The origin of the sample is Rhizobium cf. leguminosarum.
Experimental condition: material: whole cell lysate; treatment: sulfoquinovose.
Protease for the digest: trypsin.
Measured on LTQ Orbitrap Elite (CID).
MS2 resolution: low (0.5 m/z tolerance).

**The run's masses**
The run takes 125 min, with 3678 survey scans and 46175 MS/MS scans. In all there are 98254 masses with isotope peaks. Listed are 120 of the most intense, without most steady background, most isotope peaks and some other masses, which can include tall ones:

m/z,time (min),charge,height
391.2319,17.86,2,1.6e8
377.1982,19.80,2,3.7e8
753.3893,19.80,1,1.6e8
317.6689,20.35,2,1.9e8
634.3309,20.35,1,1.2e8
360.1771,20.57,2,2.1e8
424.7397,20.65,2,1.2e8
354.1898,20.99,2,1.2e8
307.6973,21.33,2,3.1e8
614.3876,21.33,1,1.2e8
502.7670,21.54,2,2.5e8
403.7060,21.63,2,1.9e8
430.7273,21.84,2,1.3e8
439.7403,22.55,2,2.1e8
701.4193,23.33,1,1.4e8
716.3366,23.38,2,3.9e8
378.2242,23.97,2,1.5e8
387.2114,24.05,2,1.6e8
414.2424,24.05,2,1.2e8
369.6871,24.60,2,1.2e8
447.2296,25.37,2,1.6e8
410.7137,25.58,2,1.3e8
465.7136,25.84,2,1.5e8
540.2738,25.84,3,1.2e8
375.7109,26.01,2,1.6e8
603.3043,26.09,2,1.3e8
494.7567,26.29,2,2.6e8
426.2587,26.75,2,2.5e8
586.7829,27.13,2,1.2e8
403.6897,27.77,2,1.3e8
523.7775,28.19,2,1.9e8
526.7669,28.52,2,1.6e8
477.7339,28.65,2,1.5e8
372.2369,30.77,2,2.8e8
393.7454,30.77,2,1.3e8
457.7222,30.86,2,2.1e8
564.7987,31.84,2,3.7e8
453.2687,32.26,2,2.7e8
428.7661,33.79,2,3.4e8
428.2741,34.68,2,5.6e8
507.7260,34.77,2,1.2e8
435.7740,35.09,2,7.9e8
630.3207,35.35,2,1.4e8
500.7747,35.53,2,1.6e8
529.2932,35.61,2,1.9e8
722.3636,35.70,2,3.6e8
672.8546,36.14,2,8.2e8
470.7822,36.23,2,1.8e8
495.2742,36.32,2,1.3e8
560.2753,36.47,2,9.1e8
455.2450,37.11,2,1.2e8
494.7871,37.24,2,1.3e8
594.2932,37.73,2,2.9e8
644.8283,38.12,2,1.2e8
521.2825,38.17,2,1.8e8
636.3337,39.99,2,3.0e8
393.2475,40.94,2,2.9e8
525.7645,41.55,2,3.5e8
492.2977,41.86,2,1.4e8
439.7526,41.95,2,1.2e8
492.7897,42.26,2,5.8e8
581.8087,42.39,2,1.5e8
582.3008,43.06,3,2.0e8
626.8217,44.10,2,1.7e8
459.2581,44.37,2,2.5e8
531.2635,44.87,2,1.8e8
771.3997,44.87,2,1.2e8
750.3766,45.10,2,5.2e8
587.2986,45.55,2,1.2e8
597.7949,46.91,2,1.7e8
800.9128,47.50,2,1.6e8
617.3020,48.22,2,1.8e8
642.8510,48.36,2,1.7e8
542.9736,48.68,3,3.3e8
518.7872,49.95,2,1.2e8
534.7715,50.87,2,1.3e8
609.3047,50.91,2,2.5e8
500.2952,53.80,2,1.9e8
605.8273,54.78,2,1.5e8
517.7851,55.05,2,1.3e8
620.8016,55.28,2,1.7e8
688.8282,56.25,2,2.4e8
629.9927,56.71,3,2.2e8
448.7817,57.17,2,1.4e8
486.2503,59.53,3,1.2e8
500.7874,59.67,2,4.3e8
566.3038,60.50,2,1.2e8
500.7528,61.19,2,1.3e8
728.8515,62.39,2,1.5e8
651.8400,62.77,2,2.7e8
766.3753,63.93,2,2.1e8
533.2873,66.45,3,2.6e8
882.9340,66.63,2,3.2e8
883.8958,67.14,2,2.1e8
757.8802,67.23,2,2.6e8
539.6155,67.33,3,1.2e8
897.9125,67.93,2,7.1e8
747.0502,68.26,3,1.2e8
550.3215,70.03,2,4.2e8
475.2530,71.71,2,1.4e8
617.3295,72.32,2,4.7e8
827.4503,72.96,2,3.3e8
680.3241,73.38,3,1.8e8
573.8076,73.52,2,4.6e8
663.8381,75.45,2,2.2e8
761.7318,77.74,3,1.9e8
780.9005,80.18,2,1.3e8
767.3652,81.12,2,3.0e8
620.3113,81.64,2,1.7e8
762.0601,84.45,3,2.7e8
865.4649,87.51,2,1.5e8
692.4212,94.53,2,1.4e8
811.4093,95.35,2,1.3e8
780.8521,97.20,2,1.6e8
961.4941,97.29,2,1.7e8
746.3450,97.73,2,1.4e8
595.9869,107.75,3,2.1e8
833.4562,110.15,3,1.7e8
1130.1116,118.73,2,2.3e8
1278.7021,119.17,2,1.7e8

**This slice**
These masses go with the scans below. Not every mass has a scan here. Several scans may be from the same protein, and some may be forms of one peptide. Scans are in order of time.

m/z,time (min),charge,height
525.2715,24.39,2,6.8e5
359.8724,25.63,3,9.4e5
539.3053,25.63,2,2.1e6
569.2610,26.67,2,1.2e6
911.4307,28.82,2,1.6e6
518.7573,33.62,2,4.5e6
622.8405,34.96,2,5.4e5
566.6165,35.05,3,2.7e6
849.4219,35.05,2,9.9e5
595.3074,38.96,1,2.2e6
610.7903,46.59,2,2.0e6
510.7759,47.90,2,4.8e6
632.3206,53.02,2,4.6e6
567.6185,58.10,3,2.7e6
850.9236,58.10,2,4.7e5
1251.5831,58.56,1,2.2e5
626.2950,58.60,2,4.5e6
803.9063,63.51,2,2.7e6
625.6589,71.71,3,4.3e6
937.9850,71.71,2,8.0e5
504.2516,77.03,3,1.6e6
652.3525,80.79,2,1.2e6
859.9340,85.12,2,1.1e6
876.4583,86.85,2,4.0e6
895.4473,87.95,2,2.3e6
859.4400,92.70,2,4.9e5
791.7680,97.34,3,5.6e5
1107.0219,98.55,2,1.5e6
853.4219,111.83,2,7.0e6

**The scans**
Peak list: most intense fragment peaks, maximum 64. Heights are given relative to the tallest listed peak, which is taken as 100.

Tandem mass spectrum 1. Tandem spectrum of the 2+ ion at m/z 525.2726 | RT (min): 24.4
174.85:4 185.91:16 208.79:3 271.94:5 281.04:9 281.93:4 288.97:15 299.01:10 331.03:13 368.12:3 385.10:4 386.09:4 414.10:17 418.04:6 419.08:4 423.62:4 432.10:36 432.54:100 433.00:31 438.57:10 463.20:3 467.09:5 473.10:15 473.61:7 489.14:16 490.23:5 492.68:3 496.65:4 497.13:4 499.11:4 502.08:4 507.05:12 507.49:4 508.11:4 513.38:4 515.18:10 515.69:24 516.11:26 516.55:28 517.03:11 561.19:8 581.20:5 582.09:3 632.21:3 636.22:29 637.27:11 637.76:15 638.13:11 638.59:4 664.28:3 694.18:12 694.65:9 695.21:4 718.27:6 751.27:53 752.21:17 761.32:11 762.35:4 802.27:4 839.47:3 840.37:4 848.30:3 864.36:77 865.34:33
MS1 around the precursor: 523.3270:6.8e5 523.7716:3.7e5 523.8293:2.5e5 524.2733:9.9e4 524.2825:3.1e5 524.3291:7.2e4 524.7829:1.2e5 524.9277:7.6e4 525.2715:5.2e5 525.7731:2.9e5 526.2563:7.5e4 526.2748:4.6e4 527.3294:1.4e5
Best match: GKLDFAENR, probability 0.99
Identified fragments:
* 185.91 = b2
* 281.04 = b3-18 or b5^2+
* 288.97 = y2
* 299.01 = b3
* 414.10 = b4
* 418.04 = y3
* 432.54 = y7^2+
* 489.14 = y4
* 490.23 = y4 isotope
* 496.65 = y8^2+
* 516.11 = p-18^2+
* 561.19 = b5
* 632.21 = b6
* 636.22 = y5
* 637.27 = y5 isotope
* 751.27 = y6
* 752.21 = y6 isotope
* 761.32 = b7
* 762.35 = b7 isotope
* 864.36 = y7
* 865.34 = y7 isotope

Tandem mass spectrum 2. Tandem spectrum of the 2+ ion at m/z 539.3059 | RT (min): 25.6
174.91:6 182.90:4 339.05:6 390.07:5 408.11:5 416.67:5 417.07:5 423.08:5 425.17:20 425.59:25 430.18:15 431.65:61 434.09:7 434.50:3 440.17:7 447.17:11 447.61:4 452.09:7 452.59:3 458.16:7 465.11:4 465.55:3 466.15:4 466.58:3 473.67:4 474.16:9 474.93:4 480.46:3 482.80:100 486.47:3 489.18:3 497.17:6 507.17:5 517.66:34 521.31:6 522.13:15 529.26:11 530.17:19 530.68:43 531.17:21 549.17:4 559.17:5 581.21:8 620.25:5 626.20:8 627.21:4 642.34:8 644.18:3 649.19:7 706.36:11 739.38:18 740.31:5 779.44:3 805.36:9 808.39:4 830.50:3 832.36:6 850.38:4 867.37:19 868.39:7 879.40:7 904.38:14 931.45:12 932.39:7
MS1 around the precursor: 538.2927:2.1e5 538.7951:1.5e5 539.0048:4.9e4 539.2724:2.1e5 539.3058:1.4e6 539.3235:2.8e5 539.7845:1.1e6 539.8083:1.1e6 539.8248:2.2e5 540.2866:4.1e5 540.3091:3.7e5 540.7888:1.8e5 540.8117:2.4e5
Best match: LPQLENHVK, probability 0.95
Identified fragments:
* 339.05 = b3
* 425.17 = y7-18^2+
* 482.80 = y8^2+
* 497.17 = y4
* 530.68 = p-18^2+
* 531.17 = p-17^2+
* 581.21 = b5
* 626.20 = y5
* 627.21 = y5 isotope
* 739.38 = y6
* 740.31 = y6 isotope
* 832.36 = b7
* 850.38 = y7-17
* 867.37 = y7
* 868.39 = y7 isotope
* 931.45 = b8
* 932.39 = b8 isotope

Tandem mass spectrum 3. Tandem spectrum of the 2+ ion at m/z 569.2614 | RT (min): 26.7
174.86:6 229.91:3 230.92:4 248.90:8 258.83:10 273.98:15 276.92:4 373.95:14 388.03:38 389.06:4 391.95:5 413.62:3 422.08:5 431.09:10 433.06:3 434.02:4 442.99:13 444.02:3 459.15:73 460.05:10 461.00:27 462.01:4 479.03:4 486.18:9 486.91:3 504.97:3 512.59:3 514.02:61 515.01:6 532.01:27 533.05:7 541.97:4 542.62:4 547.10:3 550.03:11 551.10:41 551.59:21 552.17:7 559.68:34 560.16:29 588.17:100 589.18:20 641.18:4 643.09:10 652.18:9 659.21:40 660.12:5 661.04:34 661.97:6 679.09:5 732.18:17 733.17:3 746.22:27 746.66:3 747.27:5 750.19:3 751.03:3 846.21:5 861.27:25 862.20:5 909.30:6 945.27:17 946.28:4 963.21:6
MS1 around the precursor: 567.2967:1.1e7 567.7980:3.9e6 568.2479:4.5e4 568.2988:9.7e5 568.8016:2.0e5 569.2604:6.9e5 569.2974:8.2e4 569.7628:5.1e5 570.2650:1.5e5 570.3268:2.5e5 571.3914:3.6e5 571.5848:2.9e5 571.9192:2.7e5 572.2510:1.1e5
Best match: EFDSAEANVR, probability 0.99
Identified fragments:
* 174.86 = y1
* 248.90 = a2
* 258.83 = b2-18
* 273.98 = y2
* 276.92 = b2
* 373.95 = b3-18
* 388.03 = y3
* 389.06 = y3 isotope
* 391.95 = b3
* 431.09 = y8^2+
* 459.15 = y4
* 460.05 = y4 isotope
* 461.00 = b4-18
* 479.03 = b4
* 532.01 = b5-18
* 533.05 = b5-18 isotope
* 550.03 = b5
* 560.16 = p-18^2+
* 588.17 = y5
* 589.18 = y5 isotope
* 641.18 = y6-18
* 659.21 = y6
* 660.12 = y6 isotope
* 661.04 = b6-18
* 661.97 = b6-18 isotope
* 679.09 = b6
* 732.18 = b7-18
* 733.17 = b7-18 isotope
* 746.22 = y7
* 750.19 = b7
* 846.21 = b8-18
* 861.27 = y8
* 862.20 = y8 isotope
* 945.27 = b9-18
* 963.21 = b9

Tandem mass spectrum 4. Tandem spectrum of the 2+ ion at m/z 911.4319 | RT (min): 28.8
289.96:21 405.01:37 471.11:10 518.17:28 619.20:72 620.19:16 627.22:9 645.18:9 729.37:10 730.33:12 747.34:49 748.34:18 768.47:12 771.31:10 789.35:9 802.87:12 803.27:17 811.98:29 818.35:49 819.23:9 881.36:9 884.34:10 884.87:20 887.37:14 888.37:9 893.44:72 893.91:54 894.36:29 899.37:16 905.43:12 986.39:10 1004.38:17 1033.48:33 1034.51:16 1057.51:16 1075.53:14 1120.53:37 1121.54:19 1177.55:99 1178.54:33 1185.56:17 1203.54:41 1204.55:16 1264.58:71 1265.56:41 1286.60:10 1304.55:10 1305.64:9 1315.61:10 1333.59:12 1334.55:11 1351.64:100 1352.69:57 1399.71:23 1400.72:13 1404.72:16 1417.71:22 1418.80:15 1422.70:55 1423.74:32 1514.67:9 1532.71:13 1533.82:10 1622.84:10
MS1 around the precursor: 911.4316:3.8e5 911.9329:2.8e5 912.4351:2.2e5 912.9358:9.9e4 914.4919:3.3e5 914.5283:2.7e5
Best match: AQSLASSGSQSAQTLDDR, probability 0.99
Identified fragments:
* 405.01 = y3
* 471.11 = b5
* 518.17 = y4
* 619.20 = y5
* 620.19 = y5 isotope
* 627.22 = b7-18
* 645.18 = b7
* 729.37 = y6-18
* 730.33 = y6-17
* 747.34 = y6
* 748.34 = y6 isotope
* 768.47 = y15^2+
* 771.31 = b9-18
* 789.35 = b9
* 802.87 = y16-18^2+
* 811.98 = y16^2+
* 818.35 = y7
* 819.23 = y7 isotope
* 887.37 = y8-18
* 899.37 = b10-18
* 905.43 = y8
* 986.39 = b11-18
* 1004.38 = b11
* 1033.48 = y9
* 1034.51 = y9 isotope
* 1057.51 = b12-18
* 1075.53 = b12
* 1120.53 = y10
* 1121.54 = y10 isotope
* 1177.55 = y11
* 1178.54 = y11 isotope
* 1185.56 = b13-18
* 1203.54 = b13
* 1204.55 = b13 isotope
* 1264.58 = y12
* 1265.56 = y12 isotope
* 1286.60 = b14-18
* 1304.55 = b14
* 1305.64 = b14 isotope
* 1333.59 = y13-18
* 1351.64 = y13
* 1352.69 = y13 isotope
* 1399.71 = b15-18
* 1400.72 = b15-18 isotope
* 1417.71 = b15
* 1418.80 = b15 isotope
* 1422.70 = y14
* 1423.74 = y14 isotope
* 1514.67 = b16-18
* 1532.71 = b16
* 1533.82 = b16 isotope
* 1622.84 = y16

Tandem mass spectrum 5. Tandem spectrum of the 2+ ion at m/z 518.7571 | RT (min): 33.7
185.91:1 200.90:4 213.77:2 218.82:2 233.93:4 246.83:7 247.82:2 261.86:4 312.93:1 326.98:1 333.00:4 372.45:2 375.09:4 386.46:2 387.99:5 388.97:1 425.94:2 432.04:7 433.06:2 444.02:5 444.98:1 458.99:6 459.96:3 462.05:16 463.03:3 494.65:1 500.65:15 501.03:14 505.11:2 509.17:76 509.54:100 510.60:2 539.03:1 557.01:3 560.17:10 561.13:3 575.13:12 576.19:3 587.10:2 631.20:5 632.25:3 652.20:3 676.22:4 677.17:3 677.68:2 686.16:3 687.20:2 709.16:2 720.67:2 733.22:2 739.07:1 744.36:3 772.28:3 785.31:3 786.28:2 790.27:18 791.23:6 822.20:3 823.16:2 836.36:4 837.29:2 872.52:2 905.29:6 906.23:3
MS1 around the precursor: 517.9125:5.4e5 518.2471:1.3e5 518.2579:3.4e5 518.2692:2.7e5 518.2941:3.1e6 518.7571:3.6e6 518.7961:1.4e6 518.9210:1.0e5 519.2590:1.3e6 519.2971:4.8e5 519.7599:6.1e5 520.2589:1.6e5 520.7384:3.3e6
Best match: MDGGTLSISR, probability 0.99
Identified fragments:
* 246.83 = b2
* 261.86 = y2
* 333.00 = a4
* 375.09 = y3
* 462.05 = y4
* 463.03 = y4 isotope
* 509.54 = p-18^2+
* 557.01 = b6-18
* 575.13 = b6 or y5
* 676.22 = y6
* 733.22 = y7
* 772.28 = y8-18
* 790.27 = y8
* 791.23 = y8 isotope
* 905.29 = y9
* 906.23 = y9 isotope

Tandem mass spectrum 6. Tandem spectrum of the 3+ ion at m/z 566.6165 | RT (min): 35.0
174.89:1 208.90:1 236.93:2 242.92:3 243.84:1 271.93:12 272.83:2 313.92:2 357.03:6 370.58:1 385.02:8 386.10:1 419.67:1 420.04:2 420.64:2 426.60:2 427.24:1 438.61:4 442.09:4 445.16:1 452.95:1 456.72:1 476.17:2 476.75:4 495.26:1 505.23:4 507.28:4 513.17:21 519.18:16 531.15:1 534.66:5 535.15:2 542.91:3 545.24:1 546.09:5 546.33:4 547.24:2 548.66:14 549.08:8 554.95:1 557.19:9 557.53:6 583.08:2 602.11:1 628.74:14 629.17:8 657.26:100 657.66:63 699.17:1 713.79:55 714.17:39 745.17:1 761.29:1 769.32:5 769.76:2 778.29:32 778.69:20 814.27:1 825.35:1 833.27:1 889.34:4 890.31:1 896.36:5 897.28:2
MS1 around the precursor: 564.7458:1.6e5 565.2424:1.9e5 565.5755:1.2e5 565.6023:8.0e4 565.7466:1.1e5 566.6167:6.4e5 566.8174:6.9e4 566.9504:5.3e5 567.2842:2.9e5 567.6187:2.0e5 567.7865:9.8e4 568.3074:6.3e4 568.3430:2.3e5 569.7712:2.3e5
Best match: AAEIGC[Carbamidomethyl]SGIVLSNHGGR, probability 0.99
Identified fragments:
* 271.93 = b3
* 385.02 = b4
* 386.10 = b4 isotope
* 442.09 = b5
* 476.75 = y9^2+
* 505.23 = y10^2+
* 548.66 = y11^2+
* 628.74 = y12^2+
* 657.26 = y13^2+
* 713.79 = y14^2+
* 778.29 = y15^2+

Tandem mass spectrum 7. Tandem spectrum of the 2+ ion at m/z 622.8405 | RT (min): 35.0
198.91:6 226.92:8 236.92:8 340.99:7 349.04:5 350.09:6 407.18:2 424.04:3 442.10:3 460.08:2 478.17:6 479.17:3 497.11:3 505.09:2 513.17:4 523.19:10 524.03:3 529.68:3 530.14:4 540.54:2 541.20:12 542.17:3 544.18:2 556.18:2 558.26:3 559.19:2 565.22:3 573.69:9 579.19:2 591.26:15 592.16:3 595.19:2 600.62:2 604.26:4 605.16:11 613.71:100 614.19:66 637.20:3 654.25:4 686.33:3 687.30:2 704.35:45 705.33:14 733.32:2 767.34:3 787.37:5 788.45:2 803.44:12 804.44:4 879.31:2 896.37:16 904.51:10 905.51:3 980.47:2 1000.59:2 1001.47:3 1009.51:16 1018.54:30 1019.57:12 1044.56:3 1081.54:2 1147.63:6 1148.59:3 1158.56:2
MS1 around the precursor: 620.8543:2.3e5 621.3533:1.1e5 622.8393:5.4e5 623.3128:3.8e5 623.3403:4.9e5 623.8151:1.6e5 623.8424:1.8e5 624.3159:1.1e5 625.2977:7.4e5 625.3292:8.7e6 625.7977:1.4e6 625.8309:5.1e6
Best match: none found

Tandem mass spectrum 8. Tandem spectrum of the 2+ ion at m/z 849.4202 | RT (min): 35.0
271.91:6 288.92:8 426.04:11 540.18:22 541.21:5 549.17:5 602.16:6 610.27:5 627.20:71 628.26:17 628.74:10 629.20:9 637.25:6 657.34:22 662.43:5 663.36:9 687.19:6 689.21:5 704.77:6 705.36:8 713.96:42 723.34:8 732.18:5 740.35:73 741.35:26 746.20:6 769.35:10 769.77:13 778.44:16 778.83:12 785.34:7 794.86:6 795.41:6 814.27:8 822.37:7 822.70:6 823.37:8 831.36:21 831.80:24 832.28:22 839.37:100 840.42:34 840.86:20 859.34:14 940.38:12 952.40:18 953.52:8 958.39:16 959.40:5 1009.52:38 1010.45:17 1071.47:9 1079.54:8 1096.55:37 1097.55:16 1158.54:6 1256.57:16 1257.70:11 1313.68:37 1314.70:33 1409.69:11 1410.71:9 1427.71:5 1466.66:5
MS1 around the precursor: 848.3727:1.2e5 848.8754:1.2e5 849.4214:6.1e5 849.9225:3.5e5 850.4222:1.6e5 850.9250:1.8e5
The same neutral mass as scan 6, in a different charge state and at about the same time. The peaks in common include scan 6's y12^2+, y13^2+, y14^2+ and y15^2+.
Best match: AAEIGC[Carbamidomethyl]SGIVLSNHGGR, probability 0.99
Identified fragments:
* 426.04 = y4
* 540.18 = y5
* 541.21 = y5 isotope
* 602.16 = b6
* 610.27 = y6-17
* 627.20 = y6
* 628.26 = y6 isotope
* 628.74 = y12^2+
* 657.34 = y13^2+
* 689.21 = b7
* 704.77 = y14-18^2+
* 713.96 = y14^2+
* 723.34 = y7-17
* 740.35 = y7
* 741.35 = y7 isotope
* 746.20 = b8
* 769.35 = y15-18^2+
* 778.44 = y15^2+
* 822.37 = y8-17
* 831.36 = a9
* 839.37 = y8
* 859.34 = b9
* 940.38 = b10-18
* 952.40 = y9
* 953.52 = y9 isotope
* 958.39 = b10
* 959.40 = b10 isotope
* 1009.52 = y10
* 1010.45 = y10 isotope
* 1071.47 = b11
* 1079.54 = y11-17
* 1096.55 = y11
* 1097.55 = y11 isotope
* 1158.54 = b12
* 1256.57 = y12
* 1257.70 = y12 isotope
* 1313.68 = y13
* 1314.70 = y13 isotope
* 1409.69 = b14
* 1410.71 = b14 isotope
* 1466.66 = b15

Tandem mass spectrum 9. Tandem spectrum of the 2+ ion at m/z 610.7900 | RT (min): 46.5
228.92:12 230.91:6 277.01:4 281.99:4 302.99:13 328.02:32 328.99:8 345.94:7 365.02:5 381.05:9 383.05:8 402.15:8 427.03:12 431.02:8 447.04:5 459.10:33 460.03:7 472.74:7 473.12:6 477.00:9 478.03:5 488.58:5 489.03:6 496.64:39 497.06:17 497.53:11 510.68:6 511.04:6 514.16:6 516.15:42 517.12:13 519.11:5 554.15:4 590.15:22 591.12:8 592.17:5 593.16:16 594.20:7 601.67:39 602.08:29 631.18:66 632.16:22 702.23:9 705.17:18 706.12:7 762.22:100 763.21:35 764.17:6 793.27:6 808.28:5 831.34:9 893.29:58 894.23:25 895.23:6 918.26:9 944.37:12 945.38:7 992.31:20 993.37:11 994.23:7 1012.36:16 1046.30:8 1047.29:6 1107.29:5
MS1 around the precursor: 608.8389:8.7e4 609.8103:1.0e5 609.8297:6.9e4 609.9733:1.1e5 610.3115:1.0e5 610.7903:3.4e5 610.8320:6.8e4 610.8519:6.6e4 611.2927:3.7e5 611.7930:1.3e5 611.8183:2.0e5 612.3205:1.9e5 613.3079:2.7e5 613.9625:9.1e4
Best match: IDVMMDGGVQR, probability 0.99
Identified fragments:
* 228.92 = b2
* 302.99 = y2
* 328.02 = b3
* 402.15 = y3
* 431.02 = a4
* 447.04 = y8^2+
* 459.10 = y4 or b4
* 496.64 = y9^2+
* 516.15 = y5
* 517.12 = y5 isotope
* 554.15 = y10^2+
* 590.15 = b5
* 591.12 = b5 isotope
* 601.67 = p-18^2+
* 631.18 = y6
* 632.16 = y6 isotope
* 705.17 = b6
* 706.12 = b6 isotope
* 762.22 = y7
* 763.21 = y7 isotope
* 893.29 = y8
* 894.23 = y8 isotope
* 918.26 = b9
* 992.31 = y9
* 993.37 = y9 isotope
* 1046.30 = b10
* 1047.29 = b10 isotope
* 1107.29 = y10

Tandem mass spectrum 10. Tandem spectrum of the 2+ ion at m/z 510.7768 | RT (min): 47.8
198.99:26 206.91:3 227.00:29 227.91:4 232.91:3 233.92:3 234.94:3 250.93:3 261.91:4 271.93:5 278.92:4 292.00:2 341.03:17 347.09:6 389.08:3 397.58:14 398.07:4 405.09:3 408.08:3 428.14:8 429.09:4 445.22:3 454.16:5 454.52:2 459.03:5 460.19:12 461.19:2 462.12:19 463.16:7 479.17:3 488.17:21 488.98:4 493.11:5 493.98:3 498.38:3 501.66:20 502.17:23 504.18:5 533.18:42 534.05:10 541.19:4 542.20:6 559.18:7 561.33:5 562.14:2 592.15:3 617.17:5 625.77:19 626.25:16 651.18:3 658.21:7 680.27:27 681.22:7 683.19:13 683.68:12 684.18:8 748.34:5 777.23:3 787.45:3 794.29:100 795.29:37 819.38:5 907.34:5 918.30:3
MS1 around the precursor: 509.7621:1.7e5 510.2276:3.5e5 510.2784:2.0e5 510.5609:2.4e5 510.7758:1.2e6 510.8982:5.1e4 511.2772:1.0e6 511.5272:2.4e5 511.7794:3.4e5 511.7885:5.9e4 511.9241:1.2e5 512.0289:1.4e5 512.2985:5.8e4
Best match: LLNFADTAR, probability 0.99
Identified fragments:
* 198.99 = a2
* 227.00 = b2
* 341.03 = b3
* 347.09 = y3
* 397.58 = y7^2+
* 454.16 = y8^2+
* 460.19 = a4
* 462.12 = y4
* 463.16 = y4 isotope
* 488.17 = b4
* 488.98 = b4 isotope
* 501.66 = p-18^2+
* 533.18 = y5
* 534.05 = y5 isotope
* 541.19 = b5-18
* 542.20 = b5-17
* 559.18 = b5
* 680.27 = y6
* 681.22 = y6 isotope
* 777.23 = y7-17
* 794.29 = y7
* 795.29 = y7 isotope
* 907.34 = y8

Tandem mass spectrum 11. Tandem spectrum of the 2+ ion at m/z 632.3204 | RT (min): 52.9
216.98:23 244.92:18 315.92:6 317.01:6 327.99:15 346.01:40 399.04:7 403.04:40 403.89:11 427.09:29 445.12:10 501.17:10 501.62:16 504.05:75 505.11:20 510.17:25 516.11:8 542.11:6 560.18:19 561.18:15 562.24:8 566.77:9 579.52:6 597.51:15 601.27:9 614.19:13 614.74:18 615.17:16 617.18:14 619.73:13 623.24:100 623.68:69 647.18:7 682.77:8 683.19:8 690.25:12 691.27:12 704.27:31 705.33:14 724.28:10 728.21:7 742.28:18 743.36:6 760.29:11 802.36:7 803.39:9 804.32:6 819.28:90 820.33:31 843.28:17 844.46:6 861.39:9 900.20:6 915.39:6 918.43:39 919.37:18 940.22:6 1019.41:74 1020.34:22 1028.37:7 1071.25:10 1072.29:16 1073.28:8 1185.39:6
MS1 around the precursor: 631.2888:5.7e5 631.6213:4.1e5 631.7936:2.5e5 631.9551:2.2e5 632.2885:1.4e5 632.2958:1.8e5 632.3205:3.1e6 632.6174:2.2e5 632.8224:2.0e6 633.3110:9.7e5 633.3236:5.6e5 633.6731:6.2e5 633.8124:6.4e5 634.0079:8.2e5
Best match: MLTVDSITGGNR, probability 0.99
Identified fragments:
* 216.98 = a2
* 244.92 = b2
* 327.99 = b3-18 or y3-18
* 346.01 = y3 or b3
* 403.04 = y4
* 403.89 = y4 isotope
* 427.09 = b4-18
* 445.12 = b4
* 504.05 = y5
* 505.11 = y5 isotope
* 510.17 = y10^2+
* 542.11 = b5-18
* 560.18 = b5
* 566.77 = y11^2+
* 617.18 = y6
* 623.24 = p-18^2+
* 647.18 = b6
* 704.27 = y7
* 705.33 = y7 isotope
* 742.28 = b7-18
* 743.36 = b7-18 isotope
* 760.29 = b7
* 802.36 = y8-17
* 819.28 = y8
* 820.33 = y8 isotope
* 843.28 = b8-18
* 844.46 = b8-18 isotope
* 861.39 = b8
* 918.43 = y9
* 919.37 = y9 isotope
* 1019.41 = y10
* 1020.34 = y10 isotope
* 1072.29 = b11-17
* 1073.28 = b11-17 isotope

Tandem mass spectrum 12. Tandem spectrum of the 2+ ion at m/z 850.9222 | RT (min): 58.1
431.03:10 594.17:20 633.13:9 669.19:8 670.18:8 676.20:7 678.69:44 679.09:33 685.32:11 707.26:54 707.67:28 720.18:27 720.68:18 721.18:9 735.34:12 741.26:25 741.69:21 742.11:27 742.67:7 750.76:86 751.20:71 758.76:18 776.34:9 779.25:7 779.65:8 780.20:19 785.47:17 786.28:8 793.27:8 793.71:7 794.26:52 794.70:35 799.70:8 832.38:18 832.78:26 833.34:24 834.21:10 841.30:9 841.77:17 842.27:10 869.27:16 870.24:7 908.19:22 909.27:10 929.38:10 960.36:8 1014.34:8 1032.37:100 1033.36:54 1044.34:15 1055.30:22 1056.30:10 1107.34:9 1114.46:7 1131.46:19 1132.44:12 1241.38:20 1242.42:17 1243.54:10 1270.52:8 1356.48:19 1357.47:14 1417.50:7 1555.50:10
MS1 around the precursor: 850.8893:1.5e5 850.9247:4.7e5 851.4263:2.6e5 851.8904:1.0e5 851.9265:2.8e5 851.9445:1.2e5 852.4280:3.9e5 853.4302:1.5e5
Best match: ISSGPQVYQFYFHK, probability 0.99
Identified fragments:
* 431.03 = y3
* 594.17 = y4
* 669.19 = b7
* 678.69 = y10^2+
* 707.26 = y11^2+
* 741.26 = y5
* 750.76 = y12^2+
* 785.47 = y13-18^2+
* 794.26 = y13^2+
* 832.38 = b8
* 841.77 = p-18^2+
* 869.27 = y6
* 870.24 = y6 isotope
* 960.36 = b9
* 1014.34 = y7-18
* 1032.37 = y7
* 1033.36 = y7 isotope
* 1107.34 = b10
* 1114.46 = y8-17
* 1131.46 = y8
* 1132.44 = y8 isotope
* 1270.52 = b11
* 1356.48 = y10
* 1357.47 = y10 isotope
* 1417.50 = b12

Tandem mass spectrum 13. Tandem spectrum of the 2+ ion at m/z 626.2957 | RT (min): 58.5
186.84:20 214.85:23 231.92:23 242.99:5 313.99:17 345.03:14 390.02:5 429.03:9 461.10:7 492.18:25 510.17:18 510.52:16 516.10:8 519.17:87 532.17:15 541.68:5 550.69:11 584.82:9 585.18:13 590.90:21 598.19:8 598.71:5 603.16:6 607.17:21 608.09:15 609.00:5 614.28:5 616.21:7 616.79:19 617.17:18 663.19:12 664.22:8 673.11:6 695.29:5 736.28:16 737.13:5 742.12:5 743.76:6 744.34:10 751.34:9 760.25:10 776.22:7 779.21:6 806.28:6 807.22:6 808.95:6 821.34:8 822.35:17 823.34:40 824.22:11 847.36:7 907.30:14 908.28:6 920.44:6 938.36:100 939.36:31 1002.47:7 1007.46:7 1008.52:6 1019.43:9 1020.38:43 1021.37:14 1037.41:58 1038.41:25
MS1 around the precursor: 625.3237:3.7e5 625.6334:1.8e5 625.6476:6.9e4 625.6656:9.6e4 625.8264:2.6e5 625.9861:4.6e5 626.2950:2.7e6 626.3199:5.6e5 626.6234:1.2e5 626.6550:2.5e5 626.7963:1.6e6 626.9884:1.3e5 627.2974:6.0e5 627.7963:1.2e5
Best match: DVVDSDEFIGR, probability 0.99
Identified fragments:
* 231.92 = y2
* 313.99 = b3
* 345.03 = y3
* 429.03 = b4
* 492.18 = y4
* 516.10 = b5
* 519.17 = y9^2+
* 617.17 = p-18^2+
* 736.28 = y6
* 737.13 = y6 isotope
* 742.12 = b7-18
* 760.25 = b7
* 806.28 = y7-17
* 823.34 = y7
* 824.22 = y7 isotope
* 907.30 = b8
* 908.28 = b8 isotope
* 920.44 = y8-18
* 938.36 = y8
* 939.36 = y8 isotope
* 1002.47 = b9-18
* 1019.43 = y9-18
* 1020.38 = b9
* 1021.37 = b9 isotope
* 1037.41 = y9
* 1038.41 = y9 isotope

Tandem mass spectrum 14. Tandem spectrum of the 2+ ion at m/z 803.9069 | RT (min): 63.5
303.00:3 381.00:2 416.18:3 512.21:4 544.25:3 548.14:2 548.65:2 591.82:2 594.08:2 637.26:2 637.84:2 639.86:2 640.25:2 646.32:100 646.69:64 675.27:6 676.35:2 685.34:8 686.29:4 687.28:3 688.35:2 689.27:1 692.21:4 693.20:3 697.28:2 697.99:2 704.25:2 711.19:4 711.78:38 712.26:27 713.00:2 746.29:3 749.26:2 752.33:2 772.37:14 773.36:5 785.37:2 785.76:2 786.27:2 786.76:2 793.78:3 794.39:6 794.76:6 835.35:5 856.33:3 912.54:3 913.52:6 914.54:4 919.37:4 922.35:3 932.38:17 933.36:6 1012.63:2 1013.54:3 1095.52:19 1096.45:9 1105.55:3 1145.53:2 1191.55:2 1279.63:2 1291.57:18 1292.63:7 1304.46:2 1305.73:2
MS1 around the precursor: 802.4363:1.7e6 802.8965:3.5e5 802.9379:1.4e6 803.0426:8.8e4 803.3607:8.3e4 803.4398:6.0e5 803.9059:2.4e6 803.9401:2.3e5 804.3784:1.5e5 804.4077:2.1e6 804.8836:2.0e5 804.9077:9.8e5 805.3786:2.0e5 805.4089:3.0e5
Best match: LAMPVYC[Carbamidomethyl]SPTALQR, probability 0.99
Identified fragments:
* 303.00 = y2
* 416.18 = y3
* 512.21 = b5
* 646.32 = y11^2+
* 675.27 = b6
* 676.35 = b6 isotope
* 685.34 = y6
* 686.29 = y6 isotope
* 711.78 = y12^2+
* 772.37 = y7
* 773.36 = y7 isotope
* 835.35 = b7
* 922.35 = b8
* 932.38 = y8
* 933.36 = y8 isotope
* 1095.52 = y9
* 1096.45 = y9 isotope
* 1291.57 = y11
* 1292.63 = y11 isotope

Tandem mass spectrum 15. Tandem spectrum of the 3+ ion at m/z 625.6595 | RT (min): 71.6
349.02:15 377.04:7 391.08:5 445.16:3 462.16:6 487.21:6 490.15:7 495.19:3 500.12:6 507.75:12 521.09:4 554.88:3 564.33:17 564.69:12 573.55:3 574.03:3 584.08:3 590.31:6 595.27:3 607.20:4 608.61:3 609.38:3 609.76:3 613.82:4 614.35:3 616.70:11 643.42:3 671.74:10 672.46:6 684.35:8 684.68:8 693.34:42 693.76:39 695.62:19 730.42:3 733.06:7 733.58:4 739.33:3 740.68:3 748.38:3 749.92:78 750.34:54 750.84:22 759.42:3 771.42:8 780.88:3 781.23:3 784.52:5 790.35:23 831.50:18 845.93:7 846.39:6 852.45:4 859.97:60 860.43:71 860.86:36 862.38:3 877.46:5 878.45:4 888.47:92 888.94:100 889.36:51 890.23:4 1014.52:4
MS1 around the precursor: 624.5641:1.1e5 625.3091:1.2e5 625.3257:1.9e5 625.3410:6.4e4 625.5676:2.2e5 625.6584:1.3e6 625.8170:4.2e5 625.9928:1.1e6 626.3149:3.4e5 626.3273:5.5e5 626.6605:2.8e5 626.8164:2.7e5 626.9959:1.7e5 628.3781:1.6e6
Best match: VGGYLEEIHFQDGALVK, probability 0.85; none of these, probability 0.15
Identified fragments:
* 487.21 = y5
* 490.15 = b5
* 507.75 = y9^2+
* 564.33 = y10^2+ or b10-18^2+
* 684.35 = y12-18^2+
* 693.34 = y12^2+
* 748.38 = b7
* 749.92 = y13^2+
* 831.50 = y14^2+
* 860.43 = y15^2+
* 877.46 = y8
* 888.94 = y16^2+
* 1014.52 = y9

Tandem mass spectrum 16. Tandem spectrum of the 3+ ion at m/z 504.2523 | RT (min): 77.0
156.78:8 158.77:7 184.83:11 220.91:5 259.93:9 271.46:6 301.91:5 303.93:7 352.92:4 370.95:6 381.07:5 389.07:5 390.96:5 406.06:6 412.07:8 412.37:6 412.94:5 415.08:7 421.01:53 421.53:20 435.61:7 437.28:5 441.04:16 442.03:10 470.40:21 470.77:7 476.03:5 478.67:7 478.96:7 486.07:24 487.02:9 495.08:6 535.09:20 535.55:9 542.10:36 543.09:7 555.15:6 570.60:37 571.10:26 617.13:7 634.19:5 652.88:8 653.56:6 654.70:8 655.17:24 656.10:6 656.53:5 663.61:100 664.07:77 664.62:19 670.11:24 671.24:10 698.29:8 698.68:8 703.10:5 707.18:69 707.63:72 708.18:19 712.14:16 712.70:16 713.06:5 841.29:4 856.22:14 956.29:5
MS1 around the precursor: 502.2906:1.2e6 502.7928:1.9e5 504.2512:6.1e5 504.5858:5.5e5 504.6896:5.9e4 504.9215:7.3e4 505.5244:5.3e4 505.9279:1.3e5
Best match: PSWAIDWLTHER, probability 0.99
Identified fragments:
* 184.83 = b2
* 220.91 = y3^2+
* 271.46 = y4^2+
* 303.93 = y2
* 370.95 = b3
* 412.07 = y6-18^2+
* 421.01 = y6^2+
* 441.04 = y3
* 478.67 = y7^2+
* 535.09 = y8^2+
* 542.10 = y4
* 543.09 = y4 isotope
* 555.15 = b5
* 570.60 = y9^2+
* 655.17 = y5
* 656.10 = y5 isotope
* 663.61 = y10^2+
* 670.11 = b6
* 671.24 = b6 isotope
* 707.63 = y11^2+
* 841.29 = y6
* 856.22 = b7
* 956.29 = y7

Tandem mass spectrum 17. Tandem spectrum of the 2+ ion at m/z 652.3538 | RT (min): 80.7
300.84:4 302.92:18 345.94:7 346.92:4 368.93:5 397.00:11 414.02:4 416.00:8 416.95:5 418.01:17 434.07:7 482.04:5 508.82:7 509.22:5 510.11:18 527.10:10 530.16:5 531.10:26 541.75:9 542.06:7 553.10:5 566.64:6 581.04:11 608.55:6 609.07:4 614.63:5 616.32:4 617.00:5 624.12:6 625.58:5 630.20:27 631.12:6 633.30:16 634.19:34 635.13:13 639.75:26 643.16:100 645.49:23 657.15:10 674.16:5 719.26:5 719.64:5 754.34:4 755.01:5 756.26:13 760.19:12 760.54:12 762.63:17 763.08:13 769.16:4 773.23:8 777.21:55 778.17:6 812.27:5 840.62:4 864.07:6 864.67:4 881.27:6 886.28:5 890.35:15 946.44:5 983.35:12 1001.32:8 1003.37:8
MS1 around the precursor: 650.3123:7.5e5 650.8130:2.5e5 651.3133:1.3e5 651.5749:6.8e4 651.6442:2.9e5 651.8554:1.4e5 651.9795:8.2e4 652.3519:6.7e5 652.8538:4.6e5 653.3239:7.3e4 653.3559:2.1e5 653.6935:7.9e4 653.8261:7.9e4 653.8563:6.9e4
Best match: QGDLLFVIDQR, probability 0.99
Identified fragments:
* 302.92 = y2
* 397.00 = b4-17
* 414.02 = b4
* 418.01 = y3
* 510.11 = b5-17
* 527.10 = b5
* 531.10 = y4
* 630.20 = y5
* 631.12 = y5 isotope
* 643.16 = p-18^2+
* 657.15 = b6-17
* 674.16 = b6
* 756.26 = b7-17
* 760.19 = y6-17
* 773.23 = b7
* 777.21 = y6
* 778.17 = y6 isotope
* 886.28 = b8
* 890.35 = y7
* 983.35 = b9-18
* 1001.32 = b9
* 1003.37 = y8

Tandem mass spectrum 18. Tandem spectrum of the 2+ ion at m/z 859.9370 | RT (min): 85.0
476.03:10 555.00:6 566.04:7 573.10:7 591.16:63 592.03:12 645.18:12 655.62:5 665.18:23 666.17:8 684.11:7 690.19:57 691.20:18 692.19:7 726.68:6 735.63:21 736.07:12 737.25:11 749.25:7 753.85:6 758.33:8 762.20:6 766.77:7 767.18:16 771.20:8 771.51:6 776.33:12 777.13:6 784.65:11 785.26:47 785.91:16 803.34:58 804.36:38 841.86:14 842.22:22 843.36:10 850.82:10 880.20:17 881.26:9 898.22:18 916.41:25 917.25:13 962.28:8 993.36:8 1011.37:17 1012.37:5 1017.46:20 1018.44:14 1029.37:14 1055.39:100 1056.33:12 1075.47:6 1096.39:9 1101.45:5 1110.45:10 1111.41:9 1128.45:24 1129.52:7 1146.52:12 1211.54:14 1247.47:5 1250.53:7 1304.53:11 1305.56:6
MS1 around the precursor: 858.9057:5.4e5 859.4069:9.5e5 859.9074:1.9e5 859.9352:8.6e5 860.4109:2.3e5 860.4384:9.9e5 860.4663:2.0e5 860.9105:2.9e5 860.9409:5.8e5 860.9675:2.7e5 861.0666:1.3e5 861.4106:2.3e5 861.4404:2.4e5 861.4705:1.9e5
Best match: EGLDGTETIIVN[Deamidated]GLMR, probability 0.95
Identified fragments:
* 476.03 = y4
* 555.00 = b6-18
* 573.10 = b6
* 591.16 = y5
* 592.03 = y5 isotope
* 684.11 = b7-18
* 690.19 = y6
* 691.20 = y6 isotope
* 766.77 = y14^2+
* 785.26 = b8-18 or y7-18
* 803.34 = y7
* 804.36 = y7 isotope
* 850.82 = p-18^2+
* 898.22 = b9-18
* 916.41 = y8
* 917.25 = y8 isotope
* 1011.37 = b10-18
* 1012.37 = b10-18 isotope
* 1017.46 = y9
* 1018.44 = y9 isotope
* 1029.37 = b10
* 1110.45 = b11-18
* 1128.45 = b11
* 1146.52 = y10
* 1247.47 = y11
* 1304.53 = y12
* 1305.56 = y12 isotope

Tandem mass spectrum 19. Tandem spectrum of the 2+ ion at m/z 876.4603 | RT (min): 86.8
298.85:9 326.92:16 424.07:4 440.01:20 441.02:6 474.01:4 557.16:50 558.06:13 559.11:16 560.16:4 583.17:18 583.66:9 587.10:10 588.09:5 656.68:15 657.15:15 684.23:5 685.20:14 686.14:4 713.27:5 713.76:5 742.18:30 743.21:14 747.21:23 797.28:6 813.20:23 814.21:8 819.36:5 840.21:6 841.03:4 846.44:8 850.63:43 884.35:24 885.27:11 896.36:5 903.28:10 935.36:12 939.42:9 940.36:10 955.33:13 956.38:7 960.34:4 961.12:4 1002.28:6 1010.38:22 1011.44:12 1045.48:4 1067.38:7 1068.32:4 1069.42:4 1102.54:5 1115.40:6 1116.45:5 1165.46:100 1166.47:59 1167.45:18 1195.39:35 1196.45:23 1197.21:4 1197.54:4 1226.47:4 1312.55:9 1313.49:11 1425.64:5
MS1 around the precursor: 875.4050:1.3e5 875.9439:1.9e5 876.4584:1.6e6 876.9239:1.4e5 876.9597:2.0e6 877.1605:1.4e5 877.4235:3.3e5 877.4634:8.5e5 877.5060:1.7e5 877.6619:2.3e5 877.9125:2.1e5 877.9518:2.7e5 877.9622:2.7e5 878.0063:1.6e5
Best match: YYLFPLAAAGQPGVER, probability 0.99
Identified fragments:
* 298.85 = a2
* 326.92 = b2
* 440.01 = b3
* 441.02 = b3 isotope
* 557.16 = y5
* 558.06 = y5 isotope
* 559.11 = a4
* 583.17 = y12^2+
* 587.10 = b4
* 588.09 = b4 isotope
* 656.68 = y13^2+
* 684.23 = b5
* 685.20 = y6
* 686.14 = y6 isotope
* 713.27 = y14^2+
* 742.18 = y7
* 743.21 = y7 isotope
* 797.28 = b6
* 813.20 = y8
* 814.21 = y8 isotope
* 884.35 = y9
* 885.27 = y9 isotope
* 939.42 = b8
* 955.33 = y10
* 956.38 = y10 isotope
* 1010.38 = b9
* 1011.44 = b9 isotope
* 1067.38 = b10
* 1068.32 = b10 isotope
* 1165.46 = y12
* 1166.47 = y12 isotope
* 1195.39 = b11
* 1196.45 = b11 isotope
* 1312.55 = y13
* 1425.64 = y14

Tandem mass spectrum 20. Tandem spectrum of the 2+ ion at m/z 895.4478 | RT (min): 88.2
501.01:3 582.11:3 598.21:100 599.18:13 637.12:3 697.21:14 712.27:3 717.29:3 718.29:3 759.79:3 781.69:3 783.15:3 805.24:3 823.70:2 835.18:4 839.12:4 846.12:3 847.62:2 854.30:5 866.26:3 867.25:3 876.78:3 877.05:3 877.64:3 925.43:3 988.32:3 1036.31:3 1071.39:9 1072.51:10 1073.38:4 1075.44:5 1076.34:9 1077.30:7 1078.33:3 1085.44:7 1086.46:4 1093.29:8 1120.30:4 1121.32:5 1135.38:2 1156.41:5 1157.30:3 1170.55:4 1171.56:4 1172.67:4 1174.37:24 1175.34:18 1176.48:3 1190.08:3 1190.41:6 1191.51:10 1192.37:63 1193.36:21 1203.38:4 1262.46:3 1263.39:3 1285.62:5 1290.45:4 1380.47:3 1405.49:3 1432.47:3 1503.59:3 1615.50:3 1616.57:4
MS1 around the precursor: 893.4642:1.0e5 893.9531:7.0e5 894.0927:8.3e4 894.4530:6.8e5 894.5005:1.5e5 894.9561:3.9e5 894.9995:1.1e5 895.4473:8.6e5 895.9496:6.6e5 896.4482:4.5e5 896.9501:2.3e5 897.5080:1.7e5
Best match: NTAAFEAC[Carbamidomethyl]DLVPNVLR, probability 0.99
Identified fragments:
* 598.21 = y5
* 599.18 = y5 isotope
* 697.21 = y6
* 925.43 = y8
* 1076.34 = b10-17
* 1077.30 = b10-17 isotope
* 1085.44 = y9
* 1086.46 = y9 isotope
* 1093.29 = b10
* 1156.41 = y10
* 1157.30 = y10 isotope
* 1174.37 = b11-18
* 1192.37 = b11
* 1193.36 = b11 isotope
* 1285.62 = y11
* 1503.59 = y13
* 1615.50 = b15
* 1616.57 = b15 isotope

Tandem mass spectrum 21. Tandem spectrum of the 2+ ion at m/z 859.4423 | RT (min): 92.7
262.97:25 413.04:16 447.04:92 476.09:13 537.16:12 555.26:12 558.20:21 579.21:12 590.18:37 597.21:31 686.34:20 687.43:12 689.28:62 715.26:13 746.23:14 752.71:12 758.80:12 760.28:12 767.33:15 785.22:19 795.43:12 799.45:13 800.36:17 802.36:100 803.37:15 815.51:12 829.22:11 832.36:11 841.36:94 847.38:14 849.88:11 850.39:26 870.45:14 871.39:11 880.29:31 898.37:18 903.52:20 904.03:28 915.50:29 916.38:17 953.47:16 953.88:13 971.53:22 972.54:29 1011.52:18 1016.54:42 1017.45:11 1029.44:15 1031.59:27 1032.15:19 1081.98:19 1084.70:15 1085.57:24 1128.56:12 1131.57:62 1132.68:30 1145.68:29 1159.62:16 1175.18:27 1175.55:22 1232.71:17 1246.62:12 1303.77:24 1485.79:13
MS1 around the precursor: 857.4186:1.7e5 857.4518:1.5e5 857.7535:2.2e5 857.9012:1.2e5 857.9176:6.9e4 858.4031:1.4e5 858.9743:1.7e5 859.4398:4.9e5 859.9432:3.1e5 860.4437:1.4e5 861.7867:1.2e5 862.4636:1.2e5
Compared with scan 18, this peptide measures about 0.99 Da lighter. Recurring here: that scan's b10, b11 and y4.
Best match: EGLDGTETIIVNGLMR, probability 0.99
Identified fragments:
* 476.09 = y4
* 555.26 = b6-18
* 590.18 = y5
* 689.28 = y6
* 785.22 = b8-18
* 802.36 = y7
* 850.39 = p-18^2+
* 898.37 = b9-18
* 915.50 = y8
* 1011.52 = b10-18
* 1016.54 = y9
* 1017.45 = y9 isotope
* 1029.44 = b10
* 1128.56 = b11
* 1145.68 = y10
* 1246.62 = y11
* 1303.77 = y12

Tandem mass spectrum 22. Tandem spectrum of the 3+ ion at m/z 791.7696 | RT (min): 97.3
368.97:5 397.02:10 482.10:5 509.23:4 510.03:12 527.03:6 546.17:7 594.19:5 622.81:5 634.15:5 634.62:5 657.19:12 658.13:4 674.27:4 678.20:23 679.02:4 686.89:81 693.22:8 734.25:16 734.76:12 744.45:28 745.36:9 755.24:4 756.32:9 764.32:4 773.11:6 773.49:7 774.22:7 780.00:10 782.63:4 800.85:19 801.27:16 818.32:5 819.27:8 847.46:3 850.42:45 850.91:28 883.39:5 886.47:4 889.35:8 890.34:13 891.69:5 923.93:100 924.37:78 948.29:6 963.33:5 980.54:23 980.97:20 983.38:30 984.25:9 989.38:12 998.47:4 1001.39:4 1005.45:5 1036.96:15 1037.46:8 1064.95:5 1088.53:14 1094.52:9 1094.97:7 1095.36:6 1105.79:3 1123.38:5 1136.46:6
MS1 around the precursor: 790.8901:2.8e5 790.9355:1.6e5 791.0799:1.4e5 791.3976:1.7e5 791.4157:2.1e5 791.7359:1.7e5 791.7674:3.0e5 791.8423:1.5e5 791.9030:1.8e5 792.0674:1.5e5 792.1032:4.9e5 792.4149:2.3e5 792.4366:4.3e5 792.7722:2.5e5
Compared with scan 17, this peptide measures about 1069.59 Da heavier. Recurring here: that scan's b6, b7, b8 and b9.
Best match: QGDLLFVIDQRPFVTALNQAK, probability 0.99
Identified fragments:
* 509.23 = b5-18
* 622.81 = y11^2+
* 674.27 = b6
* 686.89 = y12^2+
* 744.45 = y13^2+
* 756.32 = b7-17 or b13-18^2+
* 773.49 = b7
* 800.85 = y14^2+
* 850.42 = y15^2+
* 886.47 = b8
* 923.93 = y16^2+
* 980.54 = y17^2+
* 983.38 = b9-18
* 984.25 = b9-18 isotope
* 1001.39 = b9
* 1036.96 = y18^2+
* 1088.53 = y10
* 1094.52 = y19^2+
* 1123.38 = y20^2+

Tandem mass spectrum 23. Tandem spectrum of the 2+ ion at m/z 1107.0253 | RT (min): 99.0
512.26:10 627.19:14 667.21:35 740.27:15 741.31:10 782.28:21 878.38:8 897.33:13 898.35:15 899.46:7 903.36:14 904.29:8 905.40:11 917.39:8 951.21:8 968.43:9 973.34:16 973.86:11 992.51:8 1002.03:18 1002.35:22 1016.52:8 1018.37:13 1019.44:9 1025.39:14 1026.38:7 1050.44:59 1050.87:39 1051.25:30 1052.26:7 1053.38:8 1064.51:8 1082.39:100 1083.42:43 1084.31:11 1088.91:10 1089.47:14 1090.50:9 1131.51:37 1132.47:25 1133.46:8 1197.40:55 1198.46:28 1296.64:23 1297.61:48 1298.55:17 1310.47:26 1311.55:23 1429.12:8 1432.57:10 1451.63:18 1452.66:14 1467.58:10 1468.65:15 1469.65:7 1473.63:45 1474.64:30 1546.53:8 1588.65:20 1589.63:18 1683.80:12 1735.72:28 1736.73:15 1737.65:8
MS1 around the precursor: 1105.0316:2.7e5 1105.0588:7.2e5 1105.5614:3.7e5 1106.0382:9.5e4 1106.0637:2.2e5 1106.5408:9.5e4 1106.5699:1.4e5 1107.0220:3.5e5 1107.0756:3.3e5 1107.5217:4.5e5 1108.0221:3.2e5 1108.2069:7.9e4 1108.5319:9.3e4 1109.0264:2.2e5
Best match: LPGPIFDYIDGGADDEVTYR, probability 0.99
Identified fragments:
* 667.21 = y5
* 740.27 = b7
* 782.28 = y6
* 897.33 = y7
* 903.36 = b8
* 904.29 = b8 isotope
* 951.21 = y8-17
* 968.43 = y8
* 973.34 = y17^2+
* 1002.35 = y18^2+
* 1016.52 = b9
* 1025.39 = y9
* 1026.38 = y9 isotope
* 1050.44 = y19^2+
* 1082.39 = y10
* 1083.42 = y10 isotope
* 1131.51 = b10
* 1132.47 = b10 isotope
* 1197.40 = y11
* 1198.46 = y11 isotope
* 1310.47 = y12
* 1311.55 = y12 isotope
* 1473.63 = y13
* 1474.64 = y13 isotope
* 1546.53 = b15
* 1588.65 = y14
* 1589.63 = y14 isotope
* 1735.72 = y15
* 1736.73 = y15 isotope

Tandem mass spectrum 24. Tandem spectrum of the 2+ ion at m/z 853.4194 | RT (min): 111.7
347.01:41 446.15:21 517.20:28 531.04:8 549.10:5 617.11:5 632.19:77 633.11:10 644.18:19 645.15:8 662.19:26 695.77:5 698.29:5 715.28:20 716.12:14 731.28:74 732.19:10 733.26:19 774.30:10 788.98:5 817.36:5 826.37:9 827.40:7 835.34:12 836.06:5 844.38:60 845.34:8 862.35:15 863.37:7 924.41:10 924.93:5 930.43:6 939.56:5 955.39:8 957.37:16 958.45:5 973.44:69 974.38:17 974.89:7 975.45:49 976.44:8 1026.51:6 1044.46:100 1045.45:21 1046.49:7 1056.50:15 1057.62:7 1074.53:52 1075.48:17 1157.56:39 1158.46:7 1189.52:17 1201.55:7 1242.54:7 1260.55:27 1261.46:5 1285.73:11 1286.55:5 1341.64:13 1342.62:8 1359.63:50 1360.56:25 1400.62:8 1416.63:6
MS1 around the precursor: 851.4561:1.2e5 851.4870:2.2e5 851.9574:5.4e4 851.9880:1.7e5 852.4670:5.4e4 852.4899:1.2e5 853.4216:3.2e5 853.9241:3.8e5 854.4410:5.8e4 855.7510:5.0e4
Best match: SAFDQLAEIVDAVGDR, probability 0.99
Identified fragments:
* 347.01 = y3
* 446.15 = y4
* 517.20 = y5
* 531.04 = b5-18
* 549.10 = b5
* 632.19 = y6
* 633.11 = y6 isotope
* 644.18 = b6-18
* 662.19 = b6
* 715.28 = b7-18
* 731.28 = y7
* 732.19 = y7 isotope
* 733.26 = b7
* 774.30 = y14^2+
* 826.37 = y8-18
* 862.35 = b8
* 863.37 = b8 isotope
* 955.39 = y9-18
* 957.37 = b9-18
* 973.44 = y9
* 974.38 = y9 isotope
* 975.45 = b9
* 976.44 = b9 isotope
* 1026.51 = y10-18
* 1044.46 = y10
* 1045.45 = y10 isotope
* 1056.50 = b10-18
* 1057.62 = b10-18 isotope
* 1074.53 = b10
* 1075.48 = b10 isotope
* 1157.56 = y11
* 1158.46 = y11 isotope
* 1189.52 = b11
* 1242.54 = b12-18
* 1260.55 = b12
* 1261.46 = b12 isotope
* 1285.73 = y12
* 1286.55 = y12 isotope
* 1341.64 = b13-18
* 1359.63 = b13
* 1360.56 = b13 isotope
* 1400.62 = y13
* 1416.63 = b14

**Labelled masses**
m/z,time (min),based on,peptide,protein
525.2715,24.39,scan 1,GKLDFAENR,Efflux transporter periplasmic adaptor subunit (A0A154IGF5)
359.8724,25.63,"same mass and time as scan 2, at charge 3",LPQLENHVK,Alpha-hydroxy-acid oxidizing protein (A0A7Y2W4S6)
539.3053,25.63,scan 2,LPQLENHVK,Alpha-hydroxy-acid oxidizing protein (A0A7Y2W4S6)
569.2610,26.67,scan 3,EFDSAEANVR,Efflux transporter periplasmic adaptor subunit (A0A154IGF5)
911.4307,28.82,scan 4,AQSLASSGSQSAQTLDDR,a variant or close relative of Efflux transporter periplasmic adaptor subunit (A0A154IGF5)
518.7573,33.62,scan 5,MDGGTLSISR,Alpha-hydroxy-acid oxidizing protein (A0A7Y2W4S6)
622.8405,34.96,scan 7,unlabelled,-
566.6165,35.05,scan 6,AAEIGC[Carbamidomethyl]SGIVLSNHGGR,Alpha-hydroxy-acid oxidizing protein (A0A7Y2W4S6)
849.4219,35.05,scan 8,AAEIGC[Carbamidomethyl]SGIVLSNHGGR,Alpha-hydroxy-acid oxidizing protein (A0A7Y2W4S6)
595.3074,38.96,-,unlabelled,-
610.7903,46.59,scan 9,IDVMMDGGVQR,Alpha-hydroxy-acid oxidizing protein (A0A7Y2W4S6)
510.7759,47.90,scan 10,LLNFADTAR,Efflux transporter periplasmic adaptor subunit (A0A154IGF5)
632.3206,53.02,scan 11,MLTVDSITGGNR,Alpha-hydroxy-acid oxidizing protein (A0A7Y2W4S6)
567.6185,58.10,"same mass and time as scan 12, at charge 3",ISSGPQVYQFYFHK,Alpha-hydroxy-acid oxidizing protein (A0A7Y2W4S6)
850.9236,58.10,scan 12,ISSGPQVYQFYFHK,Alpha-hydroxy-acid oxidizing protein (A0A7Y2W4S6)
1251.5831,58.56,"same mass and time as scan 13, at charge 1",DVVDSDEFIGR,Efflux transporter periplasmic adaptor subunit (A0A154IGF5)
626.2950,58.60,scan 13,DVVDSDEFIGR,Efflux transporter periplasmic adaptor subunit (A0A154IGF5)
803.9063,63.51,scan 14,LAMPVYC[Carbamidomethyl]SPTALQR,Alpha-hydroxy-acid oxidizing protein (A0A7Y2W4S6)
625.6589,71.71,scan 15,VGGYLEEIHFQDGALVK,-
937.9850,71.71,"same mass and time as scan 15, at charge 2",VGGYLEEIHFQDGALVK,-
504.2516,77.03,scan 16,PSWAIDWLTHER,Alpha-hydroxy-acid oxidizing protein (A0A7Y2W4S6)
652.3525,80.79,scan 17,QGDLLFVIDQR,Efflux transporter periplasmic adaptor subunit (A0A154IGF5)
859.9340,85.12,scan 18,EGLDGTETIIVN[Deamidated]GLMR,Efflux transporter periplasmic adaptor subunit (A0A154IGF5)
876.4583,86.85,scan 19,YYLFPLAAAGQPGVER,Alpha-hydroxy-acid oxidizing protein (A0A7Y2W4S6)
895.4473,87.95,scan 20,NTAAFEAC[Carbamidomethyl]DLVPNVLR,Alpha-hydroxy-acid oxidizing protein (A0A7Y2W4S6)
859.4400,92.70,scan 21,EGLDGTETIIVNGLMR,Efflux transporter periplasmic adaptor subunit (A0A154IGF5)
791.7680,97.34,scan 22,QGDLLFVIDQRPFVTALNQAK,Efflux transporter periplasmic adaptor subunit (A0A154IGF5)
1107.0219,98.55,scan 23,LPGPIFDYIDGGADDEVTYR,Alpha-hydroxy-acid oxidizing protein (A0A7Y2W4S6)
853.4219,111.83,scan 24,SAFDQLAEIVDAVGDR,Alpha-hydroxy-acid oxidizing protein (A0A7Y2W4S6)

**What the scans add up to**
- Scans 1, 3, 4, 10, 13, 17, 18, 21 and 22: 8 peptides of Efflux transporter periplasmic adaptor subunit (A4A59_02830, A0A154IGF5, Rhizobium leguminosarum) or of its close relatives.
- Scans 2, 5, 6, 8, 9, 11, 12, 14, 16, 19, 20, 23 and 24: 12 peptides of Alpha-hydroxy-acid oxidizing protein (HLI17_08870, A0A7Y2W4S6, Rhizobium laguerreae). These scans cover residues 20-39, 41-56, 72-85, 122-135, 156-167, 193-204, 207-225, 265-281, 288-314 and 334-349 of its 382 residues.